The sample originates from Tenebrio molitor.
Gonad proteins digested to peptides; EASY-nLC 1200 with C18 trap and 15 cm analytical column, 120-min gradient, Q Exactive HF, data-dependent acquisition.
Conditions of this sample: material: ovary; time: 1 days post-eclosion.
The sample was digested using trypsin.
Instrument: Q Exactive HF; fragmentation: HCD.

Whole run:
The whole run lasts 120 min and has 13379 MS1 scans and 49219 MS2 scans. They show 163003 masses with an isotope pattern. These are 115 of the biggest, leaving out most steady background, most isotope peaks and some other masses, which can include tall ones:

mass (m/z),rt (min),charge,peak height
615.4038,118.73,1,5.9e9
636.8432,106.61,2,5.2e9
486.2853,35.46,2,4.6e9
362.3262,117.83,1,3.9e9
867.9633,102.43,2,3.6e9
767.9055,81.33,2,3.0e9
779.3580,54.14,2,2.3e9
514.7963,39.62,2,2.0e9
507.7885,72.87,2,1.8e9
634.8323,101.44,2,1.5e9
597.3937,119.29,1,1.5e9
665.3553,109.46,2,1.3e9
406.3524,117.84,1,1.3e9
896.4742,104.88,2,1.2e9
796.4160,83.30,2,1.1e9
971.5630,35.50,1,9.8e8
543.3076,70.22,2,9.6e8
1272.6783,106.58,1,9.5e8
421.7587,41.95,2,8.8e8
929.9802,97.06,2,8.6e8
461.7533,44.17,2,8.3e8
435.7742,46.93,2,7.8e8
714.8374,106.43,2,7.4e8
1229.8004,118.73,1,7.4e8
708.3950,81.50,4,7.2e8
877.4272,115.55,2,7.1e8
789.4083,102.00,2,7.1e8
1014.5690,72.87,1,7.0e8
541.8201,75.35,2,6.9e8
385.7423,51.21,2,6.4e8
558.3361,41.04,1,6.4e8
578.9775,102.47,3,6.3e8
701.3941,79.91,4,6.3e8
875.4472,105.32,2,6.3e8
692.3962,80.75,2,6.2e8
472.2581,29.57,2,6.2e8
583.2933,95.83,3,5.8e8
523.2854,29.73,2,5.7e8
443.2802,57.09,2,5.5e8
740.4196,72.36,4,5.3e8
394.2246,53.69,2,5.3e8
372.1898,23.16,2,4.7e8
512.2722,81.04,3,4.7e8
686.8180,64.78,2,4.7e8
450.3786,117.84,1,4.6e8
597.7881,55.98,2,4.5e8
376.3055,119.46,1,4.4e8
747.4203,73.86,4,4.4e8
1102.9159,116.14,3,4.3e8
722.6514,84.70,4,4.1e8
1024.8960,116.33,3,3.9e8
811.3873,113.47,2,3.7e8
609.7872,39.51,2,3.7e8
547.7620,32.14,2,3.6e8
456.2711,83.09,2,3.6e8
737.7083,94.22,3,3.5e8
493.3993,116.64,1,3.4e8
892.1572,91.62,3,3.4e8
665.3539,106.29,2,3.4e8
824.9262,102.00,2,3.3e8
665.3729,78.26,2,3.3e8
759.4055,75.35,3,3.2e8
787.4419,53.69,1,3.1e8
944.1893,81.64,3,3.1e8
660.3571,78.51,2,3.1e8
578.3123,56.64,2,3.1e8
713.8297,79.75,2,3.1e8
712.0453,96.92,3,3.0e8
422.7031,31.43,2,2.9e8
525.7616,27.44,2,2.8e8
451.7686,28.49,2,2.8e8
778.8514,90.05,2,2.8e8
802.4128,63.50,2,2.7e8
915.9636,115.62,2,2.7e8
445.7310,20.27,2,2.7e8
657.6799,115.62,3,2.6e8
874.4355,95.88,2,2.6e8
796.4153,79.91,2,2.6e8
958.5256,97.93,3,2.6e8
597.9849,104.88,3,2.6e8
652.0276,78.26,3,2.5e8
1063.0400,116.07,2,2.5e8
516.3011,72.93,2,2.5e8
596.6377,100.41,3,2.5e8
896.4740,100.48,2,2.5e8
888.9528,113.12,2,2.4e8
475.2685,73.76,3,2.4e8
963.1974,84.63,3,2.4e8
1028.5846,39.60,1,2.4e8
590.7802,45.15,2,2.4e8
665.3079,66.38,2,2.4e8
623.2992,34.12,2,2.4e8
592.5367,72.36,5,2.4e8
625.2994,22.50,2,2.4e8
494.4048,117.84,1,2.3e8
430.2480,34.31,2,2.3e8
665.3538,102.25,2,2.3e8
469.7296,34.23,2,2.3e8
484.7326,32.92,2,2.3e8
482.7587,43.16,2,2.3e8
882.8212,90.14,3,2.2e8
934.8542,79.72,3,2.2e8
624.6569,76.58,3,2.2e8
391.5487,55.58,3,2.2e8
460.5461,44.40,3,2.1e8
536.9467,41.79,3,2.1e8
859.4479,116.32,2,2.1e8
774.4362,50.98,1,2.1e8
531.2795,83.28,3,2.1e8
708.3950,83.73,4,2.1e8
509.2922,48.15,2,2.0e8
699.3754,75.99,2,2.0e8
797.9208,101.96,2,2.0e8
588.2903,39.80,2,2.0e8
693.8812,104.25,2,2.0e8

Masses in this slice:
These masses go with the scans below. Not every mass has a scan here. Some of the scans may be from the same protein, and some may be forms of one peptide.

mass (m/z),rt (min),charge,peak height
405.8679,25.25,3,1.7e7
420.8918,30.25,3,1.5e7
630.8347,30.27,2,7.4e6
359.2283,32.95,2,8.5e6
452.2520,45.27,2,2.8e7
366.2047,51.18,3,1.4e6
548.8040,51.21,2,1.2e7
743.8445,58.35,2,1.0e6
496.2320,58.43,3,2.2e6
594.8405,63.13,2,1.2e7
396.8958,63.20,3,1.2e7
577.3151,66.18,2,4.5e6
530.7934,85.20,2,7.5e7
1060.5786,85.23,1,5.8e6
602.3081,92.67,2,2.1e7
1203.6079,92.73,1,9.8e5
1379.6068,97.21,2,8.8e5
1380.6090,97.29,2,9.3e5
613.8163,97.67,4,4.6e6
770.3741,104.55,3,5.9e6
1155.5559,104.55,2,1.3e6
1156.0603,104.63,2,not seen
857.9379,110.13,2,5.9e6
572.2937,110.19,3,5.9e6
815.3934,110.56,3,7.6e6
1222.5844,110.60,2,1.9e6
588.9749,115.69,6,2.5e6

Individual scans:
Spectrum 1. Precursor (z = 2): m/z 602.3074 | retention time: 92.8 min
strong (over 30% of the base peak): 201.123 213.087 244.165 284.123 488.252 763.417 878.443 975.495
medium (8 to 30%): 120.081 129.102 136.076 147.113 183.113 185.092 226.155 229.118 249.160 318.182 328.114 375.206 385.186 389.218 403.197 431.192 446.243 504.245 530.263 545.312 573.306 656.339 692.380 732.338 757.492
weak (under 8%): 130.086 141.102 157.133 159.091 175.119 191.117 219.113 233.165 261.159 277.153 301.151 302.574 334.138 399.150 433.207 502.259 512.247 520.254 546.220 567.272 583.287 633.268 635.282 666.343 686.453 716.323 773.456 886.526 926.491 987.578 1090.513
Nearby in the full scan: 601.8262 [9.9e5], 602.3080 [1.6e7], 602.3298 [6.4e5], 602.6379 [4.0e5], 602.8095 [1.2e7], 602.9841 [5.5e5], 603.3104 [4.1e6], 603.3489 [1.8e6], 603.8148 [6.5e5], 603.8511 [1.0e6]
Fragment matches:
imm(F): 120.081
y1-18: 129.102
y1-17: 130.086
y1: 147.113
internal-DP-28: 185.092
internal-AF-28: 191.117
a2: 201.123
internal-DP: 213.087
internal-AF: 219.113
y2-18: 226.155
b2: 229.118
y2: 244.165
internal-PDA: 284.123
internal-AFV: 318.182
internal-DPD: 328.114
internal-DAF: 334.138
y3: 375.206
internal-AFVA: 389.218
internal-DPDA: 399.150
internal-PDAF: 431.192
internal-DAFV: 433.207
y4: 446.243
y9(2+): 488.252
internal-PDAFV: 530.263
y5: 545.312
y6: 692.380
y7: 763.417
y8: 878.443
y9: 975.495
y10: 1090.513
Proposed peptide: IDPDAFVAMPK, 0.99

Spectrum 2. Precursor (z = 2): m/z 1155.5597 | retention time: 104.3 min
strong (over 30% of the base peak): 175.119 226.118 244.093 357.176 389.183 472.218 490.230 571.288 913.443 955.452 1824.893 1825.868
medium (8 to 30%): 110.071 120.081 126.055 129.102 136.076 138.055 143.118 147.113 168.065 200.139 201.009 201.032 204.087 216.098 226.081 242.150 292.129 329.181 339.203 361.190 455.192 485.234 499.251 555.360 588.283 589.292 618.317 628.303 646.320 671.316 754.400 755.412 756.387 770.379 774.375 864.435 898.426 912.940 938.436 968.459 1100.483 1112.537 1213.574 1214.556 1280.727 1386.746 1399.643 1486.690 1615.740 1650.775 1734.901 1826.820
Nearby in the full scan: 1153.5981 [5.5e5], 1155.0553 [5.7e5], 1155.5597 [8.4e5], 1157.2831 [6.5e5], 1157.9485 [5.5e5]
Fragment matches:
imm(Y): 136.076
y1: 175.119
a2: 216.098
b2-18: 226.081
b2: 244.093
a3: 329.181
internal-LQP: 339.203
b3: 357.176
b4: 485.234
y7: 898.426
y15(2+): 912.940
y15(2+) 13C: 913.443
y16-17(2+): 968.459
y9: 1100.483
y10: 1213.574
y11: 1399.643
y12: 1486.690
Proposed peptide: NELQPLQSWLSDESTKYDR isolated at M+1, 0.98

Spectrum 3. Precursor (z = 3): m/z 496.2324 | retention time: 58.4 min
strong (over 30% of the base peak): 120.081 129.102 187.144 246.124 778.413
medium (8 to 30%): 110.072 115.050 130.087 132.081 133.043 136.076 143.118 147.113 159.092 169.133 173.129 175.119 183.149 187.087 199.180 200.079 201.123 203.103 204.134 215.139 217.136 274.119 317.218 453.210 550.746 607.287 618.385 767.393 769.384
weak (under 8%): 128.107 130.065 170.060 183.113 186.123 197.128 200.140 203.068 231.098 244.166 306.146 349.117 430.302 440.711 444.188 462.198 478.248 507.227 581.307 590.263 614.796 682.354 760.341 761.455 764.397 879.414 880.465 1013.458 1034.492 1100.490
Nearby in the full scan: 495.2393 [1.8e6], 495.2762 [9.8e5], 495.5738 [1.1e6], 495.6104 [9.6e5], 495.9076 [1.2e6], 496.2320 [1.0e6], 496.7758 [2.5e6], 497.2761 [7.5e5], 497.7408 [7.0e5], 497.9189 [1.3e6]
Fragment matches:
imm(Y): 136.076
imm(W): 159.092
y1: 175.119
a2: 246.124
b2: 274.119
y7-18(2+): 440.711
y3: 453.210
y8(2+): 507.227
y9(2+): 550.746
y4: 581.307
b10-18(2+): 590.263
y10(2+): 607.287
y5: 682.354
y6: 769.384
y8: 1013.458
b9: 1034.492
y9: 1100.490
Proposed peptide: SWLSDESTKYDR, 0.99

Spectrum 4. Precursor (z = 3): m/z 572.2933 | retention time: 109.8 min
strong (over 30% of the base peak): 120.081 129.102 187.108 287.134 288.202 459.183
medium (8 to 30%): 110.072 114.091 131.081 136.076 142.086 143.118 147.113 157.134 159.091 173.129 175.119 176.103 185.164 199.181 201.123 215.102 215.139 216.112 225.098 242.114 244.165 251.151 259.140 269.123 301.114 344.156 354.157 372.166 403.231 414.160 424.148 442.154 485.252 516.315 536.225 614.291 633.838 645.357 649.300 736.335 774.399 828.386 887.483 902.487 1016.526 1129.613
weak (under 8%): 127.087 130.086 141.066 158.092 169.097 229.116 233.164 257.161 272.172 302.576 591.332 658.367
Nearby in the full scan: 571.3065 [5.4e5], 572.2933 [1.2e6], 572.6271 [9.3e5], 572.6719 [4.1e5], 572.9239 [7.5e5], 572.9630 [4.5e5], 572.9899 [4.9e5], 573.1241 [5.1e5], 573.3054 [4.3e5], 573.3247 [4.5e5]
Fragment matches:
imm(H): 110.072
imm(F): 120.081
y1-17: 158.092
y1: 175.119
a2: 187.108
b2: 215.102
internal-SH: 225.098
internal-HL: 251.151
y2: 288.202
b3-18: 344.156
internal-FSH-18: 354.157
internal-FSH: 372.166
y3: 403.231
internal-FSHL: 485.252
y4: 516.315
y10(2+): 633.838
y5: 645.357
y6: 774.399
b7: 828.386
y7: 887.483
y8: 1016.526
y9: 1129.613
Proposed peptide: DVFSHLEIEELDLR, 0.99

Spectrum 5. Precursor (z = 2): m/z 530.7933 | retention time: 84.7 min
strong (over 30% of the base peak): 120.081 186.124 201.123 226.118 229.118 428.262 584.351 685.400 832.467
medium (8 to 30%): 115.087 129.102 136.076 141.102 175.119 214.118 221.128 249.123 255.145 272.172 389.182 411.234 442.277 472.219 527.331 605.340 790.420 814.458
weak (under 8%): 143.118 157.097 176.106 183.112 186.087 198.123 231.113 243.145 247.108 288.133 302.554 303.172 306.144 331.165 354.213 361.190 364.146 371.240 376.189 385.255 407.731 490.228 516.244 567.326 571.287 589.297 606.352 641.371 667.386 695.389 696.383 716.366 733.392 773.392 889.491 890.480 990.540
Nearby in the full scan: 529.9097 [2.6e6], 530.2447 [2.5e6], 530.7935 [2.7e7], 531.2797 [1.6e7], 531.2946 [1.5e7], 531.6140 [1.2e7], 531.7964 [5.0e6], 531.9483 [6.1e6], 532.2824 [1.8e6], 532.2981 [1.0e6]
Fragment matches:
imm(F): 120.081
internal-GV-28: 129.102
internal-GV: 157.097
y1: 175.119
a2: 201.123
internal-GVG: 214.118
internal-FT-28: 221.128
b2: 229.118
internal-FT-18: 231.113
internal-FT: 249.123
internal-FTG-18: 288.133
internal-FTG: 306.144
y3-17: 354.213
y3: 371.240
b3: 376.189
y8-18(2+): 407.731
y4-17: 411.234
y4: 428.262
b5-18: 516.244
y5: 527.331
y6-17: 567.326
y6: 584.351
y7-18: 667.386
y7: 685.400
y8-18: 814.458
y8: 832.467
Proposed peptide: DLFTGVGPVR, 0.98

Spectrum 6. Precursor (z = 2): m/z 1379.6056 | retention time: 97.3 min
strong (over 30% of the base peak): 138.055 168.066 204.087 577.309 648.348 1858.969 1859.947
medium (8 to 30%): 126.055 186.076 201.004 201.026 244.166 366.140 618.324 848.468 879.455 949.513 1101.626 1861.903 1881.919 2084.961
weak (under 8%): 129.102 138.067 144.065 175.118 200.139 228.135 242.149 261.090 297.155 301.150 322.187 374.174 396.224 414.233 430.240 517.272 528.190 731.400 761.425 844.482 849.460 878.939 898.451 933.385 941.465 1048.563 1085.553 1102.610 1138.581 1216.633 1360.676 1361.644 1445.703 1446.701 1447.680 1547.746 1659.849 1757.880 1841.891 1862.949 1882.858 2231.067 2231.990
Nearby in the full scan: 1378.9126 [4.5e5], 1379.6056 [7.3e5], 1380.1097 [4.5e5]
Fragment matches:
HexNAc fragment oxonium: 138.055
HexNAc fragment oxonium: 144.065
HexNAc-2H2O oxonium: 168.066
y1: 175.118
HexNAc-H2O oxonium: 186.076
HexNAc oxonium: 204.087
b2: 261.090
y2: 322.187
HexHexNAc oxonium: 366.140
b3: 374.174
Hex2HexNAc oxonium: 528.190
y5: 577.309
y6: 648.348
y7: 761.425
y8: 848.468
b8: 933.385
y9: 949.513
y10: 1048.563
y13-18: 1361.644
Y0: 1881.919
Y1: 2084.961
Proposed peptide: MEIEGC[+57.0215]NVTSIAPSAFR, glycosylated (about 876 Da of glycan, composition uncertain), 0.90

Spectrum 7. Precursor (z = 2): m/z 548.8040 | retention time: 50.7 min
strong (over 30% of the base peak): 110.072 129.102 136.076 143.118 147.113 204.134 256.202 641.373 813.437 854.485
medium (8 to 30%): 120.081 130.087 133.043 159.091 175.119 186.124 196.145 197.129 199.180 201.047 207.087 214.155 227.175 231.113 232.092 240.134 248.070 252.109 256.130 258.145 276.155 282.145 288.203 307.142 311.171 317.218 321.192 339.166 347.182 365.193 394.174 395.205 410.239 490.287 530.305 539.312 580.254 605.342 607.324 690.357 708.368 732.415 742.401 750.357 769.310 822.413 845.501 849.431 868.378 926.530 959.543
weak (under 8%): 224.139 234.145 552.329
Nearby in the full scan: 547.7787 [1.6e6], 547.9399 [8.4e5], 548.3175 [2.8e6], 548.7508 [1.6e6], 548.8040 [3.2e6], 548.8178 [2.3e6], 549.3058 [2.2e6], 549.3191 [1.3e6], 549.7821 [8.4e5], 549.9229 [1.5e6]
Fragment matches:
imm(H): 110.072
y1-18: 129.102
y1-17: 130.087
y1: 147.113
b2: 252.109
y2-18: 258.145
y2: 276.155
b3-18: 347.182
b3: 365.193
y4: 490.287
b5: 607.324
b6-18: 690.357
b6: 708.368
y6: 732.415
y7: 845.501
y8: 959.543
Proposed peptide: HNLLETIEK, 0.99

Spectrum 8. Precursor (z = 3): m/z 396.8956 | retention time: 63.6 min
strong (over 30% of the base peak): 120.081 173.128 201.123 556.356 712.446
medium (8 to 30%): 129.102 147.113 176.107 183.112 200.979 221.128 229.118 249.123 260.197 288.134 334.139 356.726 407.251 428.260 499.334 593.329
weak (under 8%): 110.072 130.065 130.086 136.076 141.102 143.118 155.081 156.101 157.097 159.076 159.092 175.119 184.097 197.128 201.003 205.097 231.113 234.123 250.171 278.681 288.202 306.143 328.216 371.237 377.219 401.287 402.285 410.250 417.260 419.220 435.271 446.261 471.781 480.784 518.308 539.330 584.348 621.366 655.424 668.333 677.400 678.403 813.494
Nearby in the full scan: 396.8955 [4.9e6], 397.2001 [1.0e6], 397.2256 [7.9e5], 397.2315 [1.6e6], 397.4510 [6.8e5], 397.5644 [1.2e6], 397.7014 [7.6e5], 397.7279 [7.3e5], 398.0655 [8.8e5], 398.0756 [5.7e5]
Compared with scan 5, the neutral mass is about 128.09 Da heavier. Shared peaks include that scan's b2. Moved by the same mass: that scan's y3 to 499.334 (y4 here), y4 to 556.356 (y5 here), y5 to 655.424 (y6 here), y6 to 712.446 (y7 here), y7 to 813.494 (y8 here).
Fragment matches:
imm(F): 120.081
y1-18: 129.102
y1-17: 130.086
y1: 147.113
internal-GP: 155.081
internal-GV: 157.097
internal-TG: 159.076
internal-PV: 197.128
a2: 201.123
internal-FT-28: 221.128
b2: 229.118
internal-FT-18: 231.113
internal-FT: 249.123
y4(2+): 250.171
y5(2+): 278.681
internal-FTG-18: 288.134
internal-FTG: 306.143
y6(2+): 328.216
y7(2+): 356.726
y3: 402.285
y8(2+): 407.251
internal-GPVR: 410.250
y9-18(2+): 471.781
y9(2+): 480.784
y4: 499.334
y5-17: 539.330
y5: 556.356
y6: 655.424
y7: 712.446
y8: 813.494
Proposed peptide: DLFTGVGPVRK, 0.99

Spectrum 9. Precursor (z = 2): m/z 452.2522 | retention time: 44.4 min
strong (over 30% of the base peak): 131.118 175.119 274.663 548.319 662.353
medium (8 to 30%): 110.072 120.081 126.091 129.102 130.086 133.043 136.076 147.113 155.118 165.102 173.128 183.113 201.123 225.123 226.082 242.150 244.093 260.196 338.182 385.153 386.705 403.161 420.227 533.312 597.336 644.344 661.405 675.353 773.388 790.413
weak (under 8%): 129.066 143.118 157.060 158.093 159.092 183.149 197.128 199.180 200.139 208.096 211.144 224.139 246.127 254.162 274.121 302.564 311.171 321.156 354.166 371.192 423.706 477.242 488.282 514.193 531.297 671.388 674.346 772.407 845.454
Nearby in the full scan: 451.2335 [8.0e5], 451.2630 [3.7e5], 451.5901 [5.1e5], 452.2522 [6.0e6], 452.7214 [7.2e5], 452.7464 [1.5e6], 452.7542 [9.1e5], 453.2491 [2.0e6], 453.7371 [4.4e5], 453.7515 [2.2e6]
Fragment matches:
y1-18: 129.102
y1-17: 130.086
imm(C(cam)): 133.043
y1: 147.113
b2-18: 224.139
b2-17: 225.123
b2: 242.150
y2: 260.196
b3-17: 354.166
b3: 371.192
internal-ELC[+57.0215]-18: 385.153
y6-18(2+): 386.705
internal-ELC[+57.0215]: 403.161
y3: 420.227
y4: 533.312
y5-18: 644.344
y5: 662.353
y6-18: 772.407
y6-17: 773.388
y6: 790.413
Proposed peptide: LQELC[+57.0215]LK, 0.98

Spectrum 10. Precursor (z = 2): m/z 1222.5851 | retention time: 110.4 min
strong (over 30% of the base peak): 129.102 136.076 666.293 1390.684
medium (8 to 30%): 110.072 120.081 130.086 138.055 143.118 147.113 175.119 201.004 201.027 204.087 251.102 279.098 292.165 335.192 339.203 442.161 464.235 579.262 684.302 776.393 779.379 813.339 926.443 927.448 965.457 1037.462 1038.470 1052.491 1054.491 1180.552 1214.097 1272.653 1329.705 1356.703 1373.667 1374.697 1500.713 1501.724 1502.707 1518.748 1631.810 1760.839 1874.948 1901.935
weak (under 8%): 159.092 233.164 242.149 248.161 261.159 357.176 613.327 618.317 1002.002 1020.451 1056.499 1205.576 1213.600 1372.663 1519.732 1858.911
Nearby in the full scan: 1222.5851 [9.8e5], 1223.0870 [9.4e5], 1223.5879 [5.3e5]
Fragment matches:
y1-18: 129.102
y1-17: 130.086
imm(Y): 136.076
y1: 147.113
imm(W): 159.092
internal-LQ: 242.149
y2: 248.161
a2: 251.102
b2: 279.098
internal-YK: 292.165
y3: 335.192
internal-LQP: 339.203
internal-NEL: 357.176
b3: 442.161
y4: 464.235
y5: 579.262
y6: 666.293
b5: 684.302
y7: 779.379
b6: 813.339
y8: 965.457
y17(2+): 1002.002
b8-17: 1037.462
b8-17 13C: 1038.470
y9: 1052.491
b8: 1054.491
y10: 1180.552
y12-18: 1372.663
y12-17: 1373.667
y12: 1390.684
y13-17: 1501.724
y13: 1518.748
y14: 1631.810
Proposed peptide: DYYKNELQPLQSWLSDESTK, 0.99

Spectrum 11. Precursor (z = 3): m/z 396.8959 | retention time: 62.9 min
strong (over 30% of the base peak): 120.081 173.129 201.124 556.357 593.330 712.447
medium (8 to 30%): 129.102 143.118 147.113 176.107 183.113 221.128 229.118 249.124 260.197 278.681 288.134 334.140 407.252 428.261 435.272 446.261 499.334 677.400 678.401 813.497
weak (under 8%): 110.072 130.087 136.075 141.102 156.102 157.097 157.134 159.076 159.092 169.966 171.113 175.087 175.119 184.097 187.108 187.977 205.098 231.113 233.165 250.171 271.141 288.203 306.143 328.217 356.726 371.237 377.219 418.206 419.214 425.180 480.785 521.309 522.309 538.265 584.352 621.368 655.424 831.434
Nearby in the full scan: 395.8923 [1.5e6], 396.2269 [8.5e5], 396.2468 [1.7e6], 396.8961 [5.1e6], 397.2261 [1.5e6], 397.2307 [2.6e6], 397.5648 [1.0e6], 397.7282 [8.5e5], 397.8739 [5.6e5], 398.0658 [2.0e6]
The same precursor as scan 8. Recurring here: scan 8's y5(2+), y6, y6(2+), y7, y7(2+), y8, y8(2+) and y9(2+).
Fragment matches:
imm(F): 120.081
y1-18: 129.102
y1-17: 130.087
y1: 147.113
internal-GV: 157.097
internal-TG: 159.076
a2: 201.124
internal-FT-28: 221.128
b2: 229.118
internal-FT-18: 231.113
internal-FT: 249.124
y4(2+): 250.171
y5(2+): 278.681
internal-FTG-18: 288.134
internal-FTG: 306.143
y6(2+): 328.217
y7(2+): 356.726
y8(2+): 407.252
y9(2+): 480.785
y4: 499.334
y5: 556.357
y6: 655.424
y7: 712.447
y8: 813.497
Proposed peptide: DLFTGVGPVRK, 0.99

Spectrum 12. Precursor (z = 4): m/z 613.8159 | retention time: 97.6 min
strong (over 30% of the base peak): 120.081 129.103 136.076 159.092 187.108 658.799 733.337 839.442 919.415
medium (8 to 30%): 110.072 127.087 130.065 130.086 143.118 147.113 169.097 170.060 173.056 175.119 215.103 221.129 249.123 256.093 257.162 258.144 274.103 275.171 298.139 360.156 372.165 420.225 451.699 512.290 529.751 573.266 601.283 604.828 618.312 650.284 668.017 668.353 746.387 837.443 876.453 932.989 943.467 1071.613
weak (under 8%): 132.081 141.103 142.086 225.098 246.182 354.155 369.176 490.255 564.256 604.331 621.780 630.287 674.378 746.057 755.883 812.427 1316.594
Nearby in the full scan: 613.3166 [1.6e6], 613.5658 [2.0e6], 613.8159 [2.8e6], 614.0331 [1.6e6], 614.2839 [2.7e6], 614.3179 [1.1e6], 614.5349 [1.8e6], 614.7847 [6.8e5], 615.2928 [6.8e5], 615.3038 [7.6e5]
Fragment matches:
imm(H): 110.072
imm(F): 120.081
y1-18: 129.103
y1-17: 130.086
y1: 147.113
a2: 187.108
b2: 215.103
y2-18: 257.162
y2-17: 258.144
y2: 275.171
internal-FSH-18: 354.155
internal-FSH: 372.165
y8(2+): 512.290
y16(3+): 668.017
y16(3+) 13C: 668.353
y18(3+): 746.057
y12-18(2+): 746.387
y14(2+): 876.453
y15(2+): 932.989
Proposed peptide: DVFSHLEIEELDLRDNHIQK isolated at M+2, 0.90

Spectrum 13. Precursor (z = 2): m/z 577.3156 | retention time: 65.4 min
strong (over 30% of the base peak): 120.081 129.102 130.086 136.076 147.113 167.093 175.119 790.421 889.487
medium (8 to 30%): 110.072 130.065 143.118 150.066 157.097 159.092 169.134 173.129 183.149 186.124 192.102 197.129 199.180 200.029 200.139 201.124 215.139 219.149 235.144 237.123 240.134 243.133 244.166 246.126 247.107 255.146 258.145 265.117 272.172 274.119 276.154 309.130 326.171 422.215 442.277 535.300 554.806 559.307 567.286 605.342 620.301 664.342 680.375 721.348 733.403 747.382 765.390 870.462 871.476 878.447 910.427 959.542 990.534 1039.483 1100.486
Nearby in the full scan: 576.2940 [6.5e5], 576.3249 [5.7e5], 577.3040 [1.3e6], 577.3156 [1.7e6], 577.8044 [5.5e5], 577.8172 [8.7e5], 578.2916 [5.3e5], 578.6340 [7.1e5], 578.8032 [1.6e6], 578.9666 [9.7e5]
Relative to scan 7, the neutral mass is about 57.02 Da heavier. Recurring here: that scan's y1, y2 and y8. Shifted by that mass: that scan's b2 to 309.130, b3 to 422.215, b5 to 664.342, b6 to 765.390.
Fragment matches:
imm(H): 110.072
y1-18: 129.102
y1-17: 130.086
y1: 147.113
a1: 167.093
y2-18: 258.145
y2: 276.154
b2: 309.130
b3: 422.215
b4: 535.300
b5: 664.342
b6-18: 747.382
b6: 765.390
y8: 959.542
Proposed peptide: [+57.0215]-HNLLETIEK, 0.60; else H[+57.0215]NLLETIEK, 0.30
Same sequence; the site is what is uncertain.

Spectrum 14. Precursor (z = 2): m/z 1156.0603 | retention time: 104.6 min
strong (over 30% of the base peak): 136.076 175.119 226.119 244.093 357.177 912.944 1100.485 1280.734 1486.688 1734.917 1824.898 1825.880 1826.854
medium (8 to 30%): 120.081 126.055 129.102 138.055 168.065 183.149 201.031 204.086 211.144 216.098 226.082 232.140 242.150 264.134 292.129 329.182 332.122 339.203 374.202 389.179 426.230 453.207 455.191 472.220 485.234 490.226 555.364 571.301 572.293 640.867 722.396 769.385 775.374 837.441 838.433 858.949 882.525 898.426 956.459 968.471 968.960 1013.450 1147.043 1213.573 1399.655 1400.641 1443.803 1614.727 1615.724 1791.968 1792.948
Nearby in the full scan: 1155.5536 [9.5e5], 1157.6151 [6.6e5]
Fragment matches:
imm(Y): 136.076
y1: 175.119
internal-PL-28: 183.149
internal-PL: 211.144
a2: 216.098
b2-18: 226.082
internal-QP: 226.119
internal-LQ: 242.150
b2: 244.093
a3: 329.182
internal-LQP: 339.203
b3: 357.177
y3: 453.207
b4: 485.234
y6: 769.385
y7: 898.426
y15(2+): 912.944
y16-17(2+): 968.471
y8: 1013.450
y9: 1100.485
y10: 1213.573
y11: 1399.655
y12: 1486.688
y13: 1614.727
y13 13C: 1615.724
y15: 1824.898
Proposed peptide: NELQPLQSWLSDESTKYDR isolated at M+2, 0.99

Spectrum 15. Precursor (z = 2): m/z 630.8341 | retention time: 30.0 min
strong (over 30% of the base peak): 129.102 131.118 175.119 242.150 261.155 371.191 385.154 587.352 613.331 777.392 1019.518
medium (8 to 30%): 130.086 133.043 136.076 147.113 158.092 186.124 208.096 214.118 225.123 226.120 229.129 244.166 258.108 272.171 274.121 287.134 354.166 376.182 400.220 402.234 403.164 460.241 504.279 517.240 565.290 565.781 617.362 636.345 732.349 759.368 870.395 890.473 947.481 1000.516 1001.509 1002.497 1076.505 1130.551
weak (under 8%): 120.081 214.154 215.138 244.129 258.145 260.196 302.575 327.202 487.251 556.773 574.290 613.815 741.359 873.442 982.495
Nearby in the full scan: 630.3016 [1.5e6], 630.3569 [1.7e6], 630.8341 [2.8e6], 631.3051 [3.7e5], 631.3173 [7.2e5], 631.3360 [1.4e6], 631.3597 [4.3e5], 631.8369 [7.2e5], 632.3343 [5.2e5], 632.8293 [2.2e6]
Against scan 9, this peptide measures about 357.16 Da heavier. Recurring here: that scan's b2, b3 and y1. Shifted by that mass: scan 9's y2 to 617.362 (y5 here), y3 to 777.392 (y6 here), y4 to 890.473 (y7 here), y5 to 1019.518 (y8 here).
Fragment matches:
y1-18: 129.102
y1-17: 130.086
imm(C(cam)): 133.043
y1: 147.113
a2: 214.154
b2-17: 225.123
b2: 242.150
y2-17: 244.129
internal-QE: 258.108
y2: 261.155
internal-LC[+57.0215]: 274.121
b3-17: 354.166
b3: 371.191
y3: 376.182
internal-ELC[+57.0215]-18: 385.154
internal-ELC[+57.0215]: 403.164
y4-17: 487.251
y4: 504.279
internal-C[+57.0215]LKD: 517.240
y9-18(2+): 565.290
y9-17(2+): 565.781
y9(2+): 574.290
y5: 617.362
y6: 777.392
y7-17: 873.442
y7: 890.473
b8-18: 982.495
b8: 1000.516
y8-18: 1001.509
y8-17: 1002.497
y8: 1019.518
y9-17: 1130.551
Proposed peptide: LQELC[+57.0215]LKDNK, 0.99

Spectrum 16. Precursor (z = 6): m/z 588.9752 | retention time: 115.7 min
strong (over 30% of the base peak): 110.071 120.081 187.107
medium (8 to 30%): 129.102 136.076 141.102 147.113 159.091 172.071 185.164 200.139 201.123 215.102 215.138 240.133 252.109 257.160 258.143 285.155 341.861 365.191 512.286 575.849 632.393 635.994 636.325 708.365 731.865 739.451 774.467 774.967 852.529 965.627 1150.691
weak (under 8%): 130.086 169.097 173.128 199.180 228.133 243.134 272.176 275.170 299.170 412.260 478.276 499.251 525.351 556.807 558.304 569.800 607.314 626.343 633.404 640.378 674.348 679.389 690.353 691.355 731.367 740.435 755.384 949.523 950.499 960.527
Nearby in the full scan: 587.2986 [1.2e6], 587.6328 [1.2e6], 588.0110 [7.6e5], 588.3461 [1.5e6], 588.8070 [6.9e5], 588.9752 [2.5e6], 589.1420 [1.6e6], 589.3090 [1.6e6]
Fragment matches:
imm(H): 110.071
imm(F): 120.081
y1-18: 129.102
y1-17: 130.086
y1: 147.113
b2: 252.109
y2-18: 257.160
y2-17: 258.143
y2: 275.170
y8(3+): 341.861
b3: 365.191
b4: 478.276
y8(2+): 512.286
y9(2+): 569.800
b5: 607.314
y10(2+): 626.343
b16(3+): 635.994
b16(3+) 13C: 636.325
b6-18: 690.353
b6-18 13C: 691.355
b6: 708.365
y12(2+): 755.384
b8: 950.499
Proposed peptide: HNLLETIEKDVFSHLEIEELDLRDNHIQK isolated at M+1, 0.90

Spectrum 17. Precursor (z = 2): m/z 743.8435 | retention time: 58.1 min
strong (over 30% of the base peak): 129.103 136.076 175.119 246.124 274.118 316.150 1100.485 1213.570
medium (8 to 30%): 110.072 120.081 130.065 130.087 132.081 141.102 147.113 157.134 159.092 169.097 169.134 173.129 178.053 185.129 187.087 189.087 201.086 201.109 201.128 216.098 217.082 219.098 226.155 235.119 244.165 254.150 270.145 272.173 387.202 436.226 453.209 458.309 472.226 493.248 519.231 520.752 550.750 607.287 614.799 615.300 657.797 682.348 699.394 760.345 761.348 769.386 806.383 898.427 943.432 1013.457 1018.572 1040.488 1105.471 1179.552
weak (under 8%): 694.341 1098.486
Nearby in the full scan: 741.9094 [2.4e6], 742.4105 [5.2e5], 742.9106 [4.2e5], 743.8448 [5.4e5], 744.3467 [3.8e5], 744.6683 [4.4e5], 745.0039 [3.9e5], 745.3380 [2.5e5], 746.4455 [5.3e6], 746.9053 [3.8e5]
Same neutral mass as scan 3, in a different charge state and at about the same time. Recurring here: that scan's y1, y3, y5, y6, y8, y9, y9(2+) and y10(2+).
Fragment matches:
imm(Y): 136.076
imm(W): 159.092
y1: 175.119
internal-ST: 189.087
internal-ES: 217.082
a2: 246.124
b2: 274.118
internal-LSD: 316.150
b3: 387.202
y3: 453.209
y9(2+): 550.750
y10(2+): 607.287
y5: 682.348
y6: 769.386
y7: 898.427
y8: 1013.457
y9: 1100.485
y10: 1213.570
Proposed peptide: SWLSDESTKYDR, 0.99

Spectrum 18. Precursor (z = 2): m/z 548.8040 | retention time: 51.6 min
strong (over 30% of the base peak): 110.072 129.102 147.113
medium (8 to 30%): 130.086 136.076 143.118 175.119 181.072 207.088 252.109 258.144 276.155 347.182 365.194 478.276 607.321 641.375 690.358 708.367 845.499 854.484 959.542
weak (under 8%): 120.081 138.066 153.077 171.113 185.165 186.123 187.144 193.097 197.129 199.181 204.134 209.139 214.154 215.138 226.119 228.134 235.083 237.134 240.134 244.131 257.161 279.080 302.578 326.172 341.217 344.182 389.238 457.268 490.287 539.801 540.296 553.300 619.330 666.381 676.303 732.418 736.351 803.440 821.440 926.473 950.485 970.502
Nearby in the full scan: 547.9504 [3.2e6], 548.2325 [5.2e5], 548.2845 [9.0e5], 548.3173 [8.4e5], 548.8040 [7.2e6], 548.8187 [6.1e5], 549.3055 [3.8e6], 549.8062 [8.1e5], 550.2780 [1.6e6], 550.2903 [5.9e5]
The same precursor as scan 7. Shared peaks include that scan's b5, b6, y1, y2, y4, y6, y7 and y8.
Fragment matches:
imm(H): 110.072
y1-18: 129.102
y1-17: 130.086
y1: 147.113
internal-TI-28: 187.144
internal-TI-18: 197.129
internal-TI: 215.138
internal-NL: 228.134
b2-17: 235.083
y4-17(2+): 237.134
b2: 252.109
y2-18: 258.144
y2: 276.155
internal-LET-18: 326.172
internal-NLL: 341.217
internal-LET: 344.182
b3-18: 347.182
b3: 365.194
y3: 389.238
internal-LLET: 457.268
b4: 478.276
y4: 490.287
precursor-18(2+): 539.801
precursor-17(2+): 540.296
b5: 607.321
y5: 619.330
b6-18: 690.358
b6: 708.367
y6: 732.418
b7-18: 803.440
y7: 845.499
b8: 950.485
y8: 959.542
Proposed peptide: HNLLETIEK, 0.99

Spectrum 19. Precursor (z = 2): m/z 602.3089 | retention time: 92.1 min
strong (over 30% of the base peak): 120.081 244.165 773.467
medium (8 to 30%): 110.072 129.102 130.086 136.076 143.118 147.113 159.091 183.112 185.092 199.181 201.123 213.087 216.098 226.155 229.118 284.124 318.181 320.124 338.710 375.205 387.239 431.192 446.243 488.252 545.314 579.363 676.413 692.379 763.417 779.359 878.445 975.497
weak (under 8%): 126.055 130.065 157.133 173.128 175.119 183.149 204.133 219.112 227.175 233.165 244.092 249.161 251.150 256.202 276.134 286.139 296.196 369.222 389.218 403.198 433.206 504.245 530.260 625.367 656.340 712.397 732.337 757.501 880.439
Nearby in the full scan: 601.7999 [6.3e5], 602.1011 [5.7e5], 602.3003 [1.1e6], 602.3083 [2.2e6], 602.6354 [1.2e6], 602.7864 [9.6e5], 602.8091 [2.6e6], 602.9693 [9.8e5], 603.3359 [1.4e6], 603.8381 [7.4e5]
The same precursor as scan 1. Recurring here: that scan's y3, y4, y5, y6, y7, y8, y9 and y9(2+).
Fragment matches:
imm(F): 120.081
y1-18: 129.102
y1-17: 130.086
y1: 147.113
internal-DP-28: 185.092
a2: 201.123
internal-DP: 213.087
internal-AF: 219.112
y2-18: 226.155
b2: 229.118
y2: 244.165
internal-PDA: 284.124
internal-AFV: 318.181
y3: 375.205
internal-AFVA: 389.218
internal-PDAF: 431.192
internal-DAFV: 433.206
y4: 446.243
y9(2+): 488.252
internal-PDAFV: 530.260
y5: 545.314
y6: 692.379
y7: 763.417
y8: 878.445
y9: 975.497
Proposed peptide: IDPDAFVAMPK, 0.99

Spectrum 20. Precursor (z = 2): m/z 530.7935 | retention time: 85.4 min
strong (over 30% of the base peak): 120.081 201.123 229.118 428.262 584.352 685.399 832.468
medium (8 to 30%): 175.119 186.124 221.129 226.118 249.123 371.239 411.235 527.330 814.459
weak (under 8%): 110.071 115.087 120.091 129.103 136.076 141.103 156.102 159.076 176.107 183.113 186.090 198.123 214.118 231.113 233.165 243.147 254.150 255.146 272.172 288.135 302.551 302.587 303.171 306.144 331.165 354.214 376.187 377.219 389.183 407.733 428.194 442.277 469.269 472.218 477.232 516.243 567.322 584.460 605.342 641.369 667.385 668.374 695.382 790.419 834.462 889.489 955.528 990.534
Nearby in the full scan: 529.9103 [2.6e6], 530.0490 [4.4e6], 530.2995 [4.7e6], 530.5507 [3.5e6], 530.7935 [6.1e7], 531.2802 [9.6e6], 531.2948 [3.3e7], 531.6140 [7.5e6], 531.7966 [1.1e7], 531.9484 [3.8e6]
The same precursor as scan 5. Shared peaks include scan 5's b3, y1, y3, y4, y5, y6, y7 and y8.
Fragment matches:
imm(F): 120.081
internal-TG: 159.076
y1: 175.119
a2: 201.123
internal-GVG: 214.118
internal-FT-28: 221.129
b2: 229.118
internal-FT-18: 231.113
internal-FT: 249.123
internal-VGP: 254.150
internal-FTG-18: 288.135
internal-FTG: 306.144
y3-17: 354.214
y3: 371.239
b3: 376.187
y8-18(2+): 407.733
y4-17: 411.235
y4: 428.262
b4: 477.232
b5-18: 516.243
y5: 527.330
y6-17: 567.322
y6: 584.352
y7-18: 667.385
y7-17: 668.374
y7: 685.399
y8-18: 814.459
y8: 832.468
Proposed peptide: DLFTGVGPVR, 0.99

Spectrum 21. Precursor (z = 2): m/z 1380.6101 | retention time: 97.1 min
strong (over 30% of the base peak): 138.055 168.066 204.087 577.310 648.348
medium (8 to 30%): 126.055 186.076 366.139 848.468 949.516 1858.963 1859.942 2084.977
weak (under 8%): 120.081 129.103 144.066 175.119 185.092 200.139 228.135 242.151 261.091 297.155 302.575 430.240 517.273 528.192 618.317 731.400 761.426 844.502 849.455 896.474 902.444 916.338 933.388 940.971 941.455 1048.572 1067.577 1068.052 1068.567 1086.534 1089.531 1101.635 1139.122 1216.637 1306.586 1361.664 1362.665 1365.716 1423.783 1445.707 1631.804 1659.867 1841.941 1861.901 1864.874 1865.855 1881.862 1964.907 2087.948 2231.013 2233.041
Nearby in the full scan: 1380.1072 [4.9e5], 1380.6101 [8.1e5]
Fragment matches:
imm(F): 120.081
HexNAc fragment oxonium: 138.055
HexNAc fragment oxonium: 144.066
HexNAc-2H2O oxonium: 168.066
y1: 175.119
internal-PS: 185.092
HexNAc-H2O oxonium: 186.076
HexNAc oxonium: 204.087
b2: 261.091
HexHexNAc oxonium: 366.139
Hex2HexNAc oxonium: 528.192
y5: 577.310
y6: 648.348
y7: 761.426
y8: 848.468
b8-17: 916.338
b8: 933.388
Y0(2+): 941.455
y9: 949.516
y10: 1048.572
Y4(2+): 1306.586
y13-18: 1361.664
y13-17: 1362.665
Y0: 1881.862
Y1: 2084.977
Y1+Fuc: 2231.013
Proposed peptide: MEIEGC[+57.0215]N[+876.3223]VTSIAPSAFR isolated at M+2, 0.90

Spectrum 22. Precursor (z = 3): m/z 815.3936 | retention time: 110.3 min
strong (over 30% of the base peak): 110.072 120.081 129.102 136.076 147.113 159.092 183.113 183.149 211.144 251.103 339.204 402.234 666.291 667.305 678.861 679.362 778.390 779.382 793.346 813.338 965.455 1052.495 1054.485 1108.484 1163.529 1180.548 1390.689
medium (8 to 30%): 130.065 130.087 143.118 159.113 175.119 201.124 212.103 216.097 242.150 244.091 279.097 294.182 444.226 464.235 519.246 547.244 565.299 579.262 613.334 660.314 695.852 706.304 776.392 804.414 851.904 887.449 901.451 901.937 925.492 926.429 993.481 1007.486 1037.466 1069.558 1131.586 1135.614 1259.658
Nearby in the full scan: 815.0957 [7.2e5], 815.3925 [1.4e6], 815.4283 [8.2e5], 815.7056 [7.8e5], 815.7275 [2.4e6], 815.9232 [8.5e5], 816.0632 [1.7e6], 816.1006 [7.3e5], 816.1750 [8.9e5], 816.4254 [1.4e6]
Same neutral mass as scan 10, in a different charge state and at about the same time. Shared peaks include scan 10's y4, y5, y6, y7, y8, y9, y10 and y12.
Fragment matches:
y1-18: 129.102
y1-17: 130.087
imm(Y): 136.076
y1: 147.113
y3-18(2+): 159.092
a2: 251.103
b2: 279.097
internal-LQP: 339.204
y4: 464.235
y5: 579.262
y6: 666.291
y12(2+): 695.852
y7: 779.382
b6: 813.338
b7: 926.429
y8: 965.455
y17-17(2+): 993.481
b8-17: 1037.466
y9: 1052.495
b8: 1054.485
y10-17: 1163.529
y10: 1180.548
y12: 1390.689
Proposed peptide: DYYKNELQPLQSWLSDESTK, 0.99

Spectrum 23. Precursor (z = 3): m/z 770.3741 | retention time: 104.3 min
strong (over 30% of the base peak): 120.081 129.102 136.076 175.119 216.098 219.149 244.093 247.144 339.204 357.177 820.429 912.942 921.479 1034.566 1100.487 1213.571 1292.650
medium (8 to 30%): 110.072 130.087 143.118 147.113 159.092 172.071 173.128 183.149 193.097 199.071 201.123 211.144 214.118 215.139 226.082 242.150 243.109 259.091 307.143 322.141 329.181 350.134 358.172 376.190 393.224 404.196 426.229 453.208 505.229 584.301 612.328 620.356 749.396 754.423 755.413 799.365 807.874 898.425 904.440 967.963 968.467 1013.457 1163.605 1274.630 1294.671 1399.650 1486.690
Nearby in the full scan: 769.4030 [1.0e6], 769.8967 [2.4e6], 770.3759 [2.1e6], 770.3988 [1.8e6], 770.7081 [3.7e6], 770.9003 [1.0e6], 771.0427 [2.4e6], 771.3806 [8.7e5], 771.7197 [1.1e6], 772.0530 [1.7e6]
Against scan 3, this peptide measures about 822.43 Da heavier. Shared peaks include that scan's y1, y3, y8 and y9.
Fragment matches:
imm(Y): 136.076
imm(W): 159.092
y1: 175.119
a2: 216.098
b2-18: 226.082
b2: 244.093
a3: 329.181
internal-LQP: 339.204
b3: 357.177
y6-18(2+): 376.190
y3: 453.208
y13-17(2+): 799.365
y13(2+): 807.874
y7: 898.425
y15(2+): 912.942
y16-18(2+): 967.963
y16-17(2+): 968.467
y8: 1013.457
y9: 1100.487
y10: 1213.571
y11: 1399.650
y12: 1486.690
Proposed peptide: NELQPLQSWLSDESTKYDR, 0.99

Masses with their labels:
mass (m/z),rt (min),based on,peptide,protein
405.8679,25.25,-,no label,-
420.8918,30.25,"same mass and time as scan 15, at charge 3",LQELC[+57.0215]LKDNK,Uncharacterized protein (A0A8J6H768)
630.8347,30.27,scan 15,LQELC[+57.0215]LKDNK,Uncharacterized protein (A0A8J6H768)
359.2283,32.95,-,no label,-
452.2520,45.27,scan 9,LQELC[+57.0215]LK,Uncharacterized protein (A0A8J6H768)
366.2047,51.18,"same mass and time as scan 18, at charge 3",HNLLETIEK,Uncharacterized protein (A0A8J6H768)
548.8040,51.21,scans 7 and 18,HNLLETIEK,Uncharacterized protein (A0A8J6H768)
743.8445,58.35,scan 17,SWLSDESTKYDR,Uncharacterized protein (A0A8J6H768)
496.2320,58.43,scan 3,SWLSDESTKYDR,Uncharacterized protein (A0A8J6H768)
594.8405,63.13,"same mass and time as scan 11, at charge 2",DLFTGVGPVRK,Uncharacterized protein (A0A8J6H768)
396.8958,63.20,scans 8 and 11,DLFTGVGPVRK,Uncharacterized protein (A0A8J6H768)
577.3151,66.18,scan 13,[+57.0215]-HNLLETIEK (site uncertain),Uncharacterized protein (A0A8J6H768)
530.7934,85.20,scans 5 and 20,DLFTGVGPVR,Uncharacterized protein (A0A8J6H768)
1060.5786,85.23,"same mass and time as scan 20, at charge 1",DLFTGVGPVR,Uncharacterized protein (A0A8J6H768)
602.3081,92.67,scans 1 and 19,IDPDAFVAMPK,Uncharacterized protein (A0A8J6H768)
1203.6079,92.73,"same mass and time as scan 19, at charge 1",IDPDAFVAMPK,Uncharacterized protein (A0A8J6H768)
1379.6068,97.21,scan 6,"MEIEGC[+57.0215]NVTSIAPSAFR, glycosylated (about 876 Da of glycan, composition uncertain)",Uncharacterized protein (A0A8J6H768)
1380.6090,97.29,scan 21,MEIEGC[+57.0215]N[+876.3223]VTSIAPSAFR isolated at M+2,Uncharacterized protein (A0A8J6H768)
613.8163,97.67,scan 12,DVFSHLEIEELDLRDNHIQK isolated at M+2,Uncharacterized protein (A0A8J6H768)
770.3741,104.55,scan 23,NELQPLQSWLSDESTKYDR,Uncharacterized protein (A0A8J6H768)
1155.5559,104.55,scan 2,NELQPLQSWLSDESTKYDR isolated at M+1,Uncharacterized protein (A0A8J6H768)
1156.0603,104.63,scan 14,NELQPLQSWLSDESTKYDR isolated at M+2,Uncharacterized protein (A0A8J6H768)
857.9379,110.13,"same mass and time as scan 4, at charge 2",DVFSHLEIEELDLR,Uncharacterized protein (A0A8J6H768)
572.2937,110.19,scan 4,DVFSHLEIEELDLR,Uncharacterized protein (A0A8J6H768)
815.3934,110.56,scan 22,DYYKNELQPLQSWLSDESTK,Uncharacterized protein (A0A8J6H768)
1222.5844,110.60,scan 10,DYYKNELQPLQSWLSDESTK,Uncharacterized protein (A0A8J6H768)
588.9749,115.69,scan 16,HNLLETIEKDVFSHLEIEELDLRDNHIQK isolated at M+1,Uncharacterized protein (A0A8J6H768)

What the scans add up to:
- Scans 1, 2, 3, 4, 5, 6, 7, 8, 9, 10, 11, 12, 13, 14, 15, 16, 17, 18, 19, 20, 21, 22 and 23: 13 peptides of Uncharacterized protein (GEV33_013483, A0A8J6H768). These scans cover residues 206-228, 242-269 and 281-330 of its 581 residues.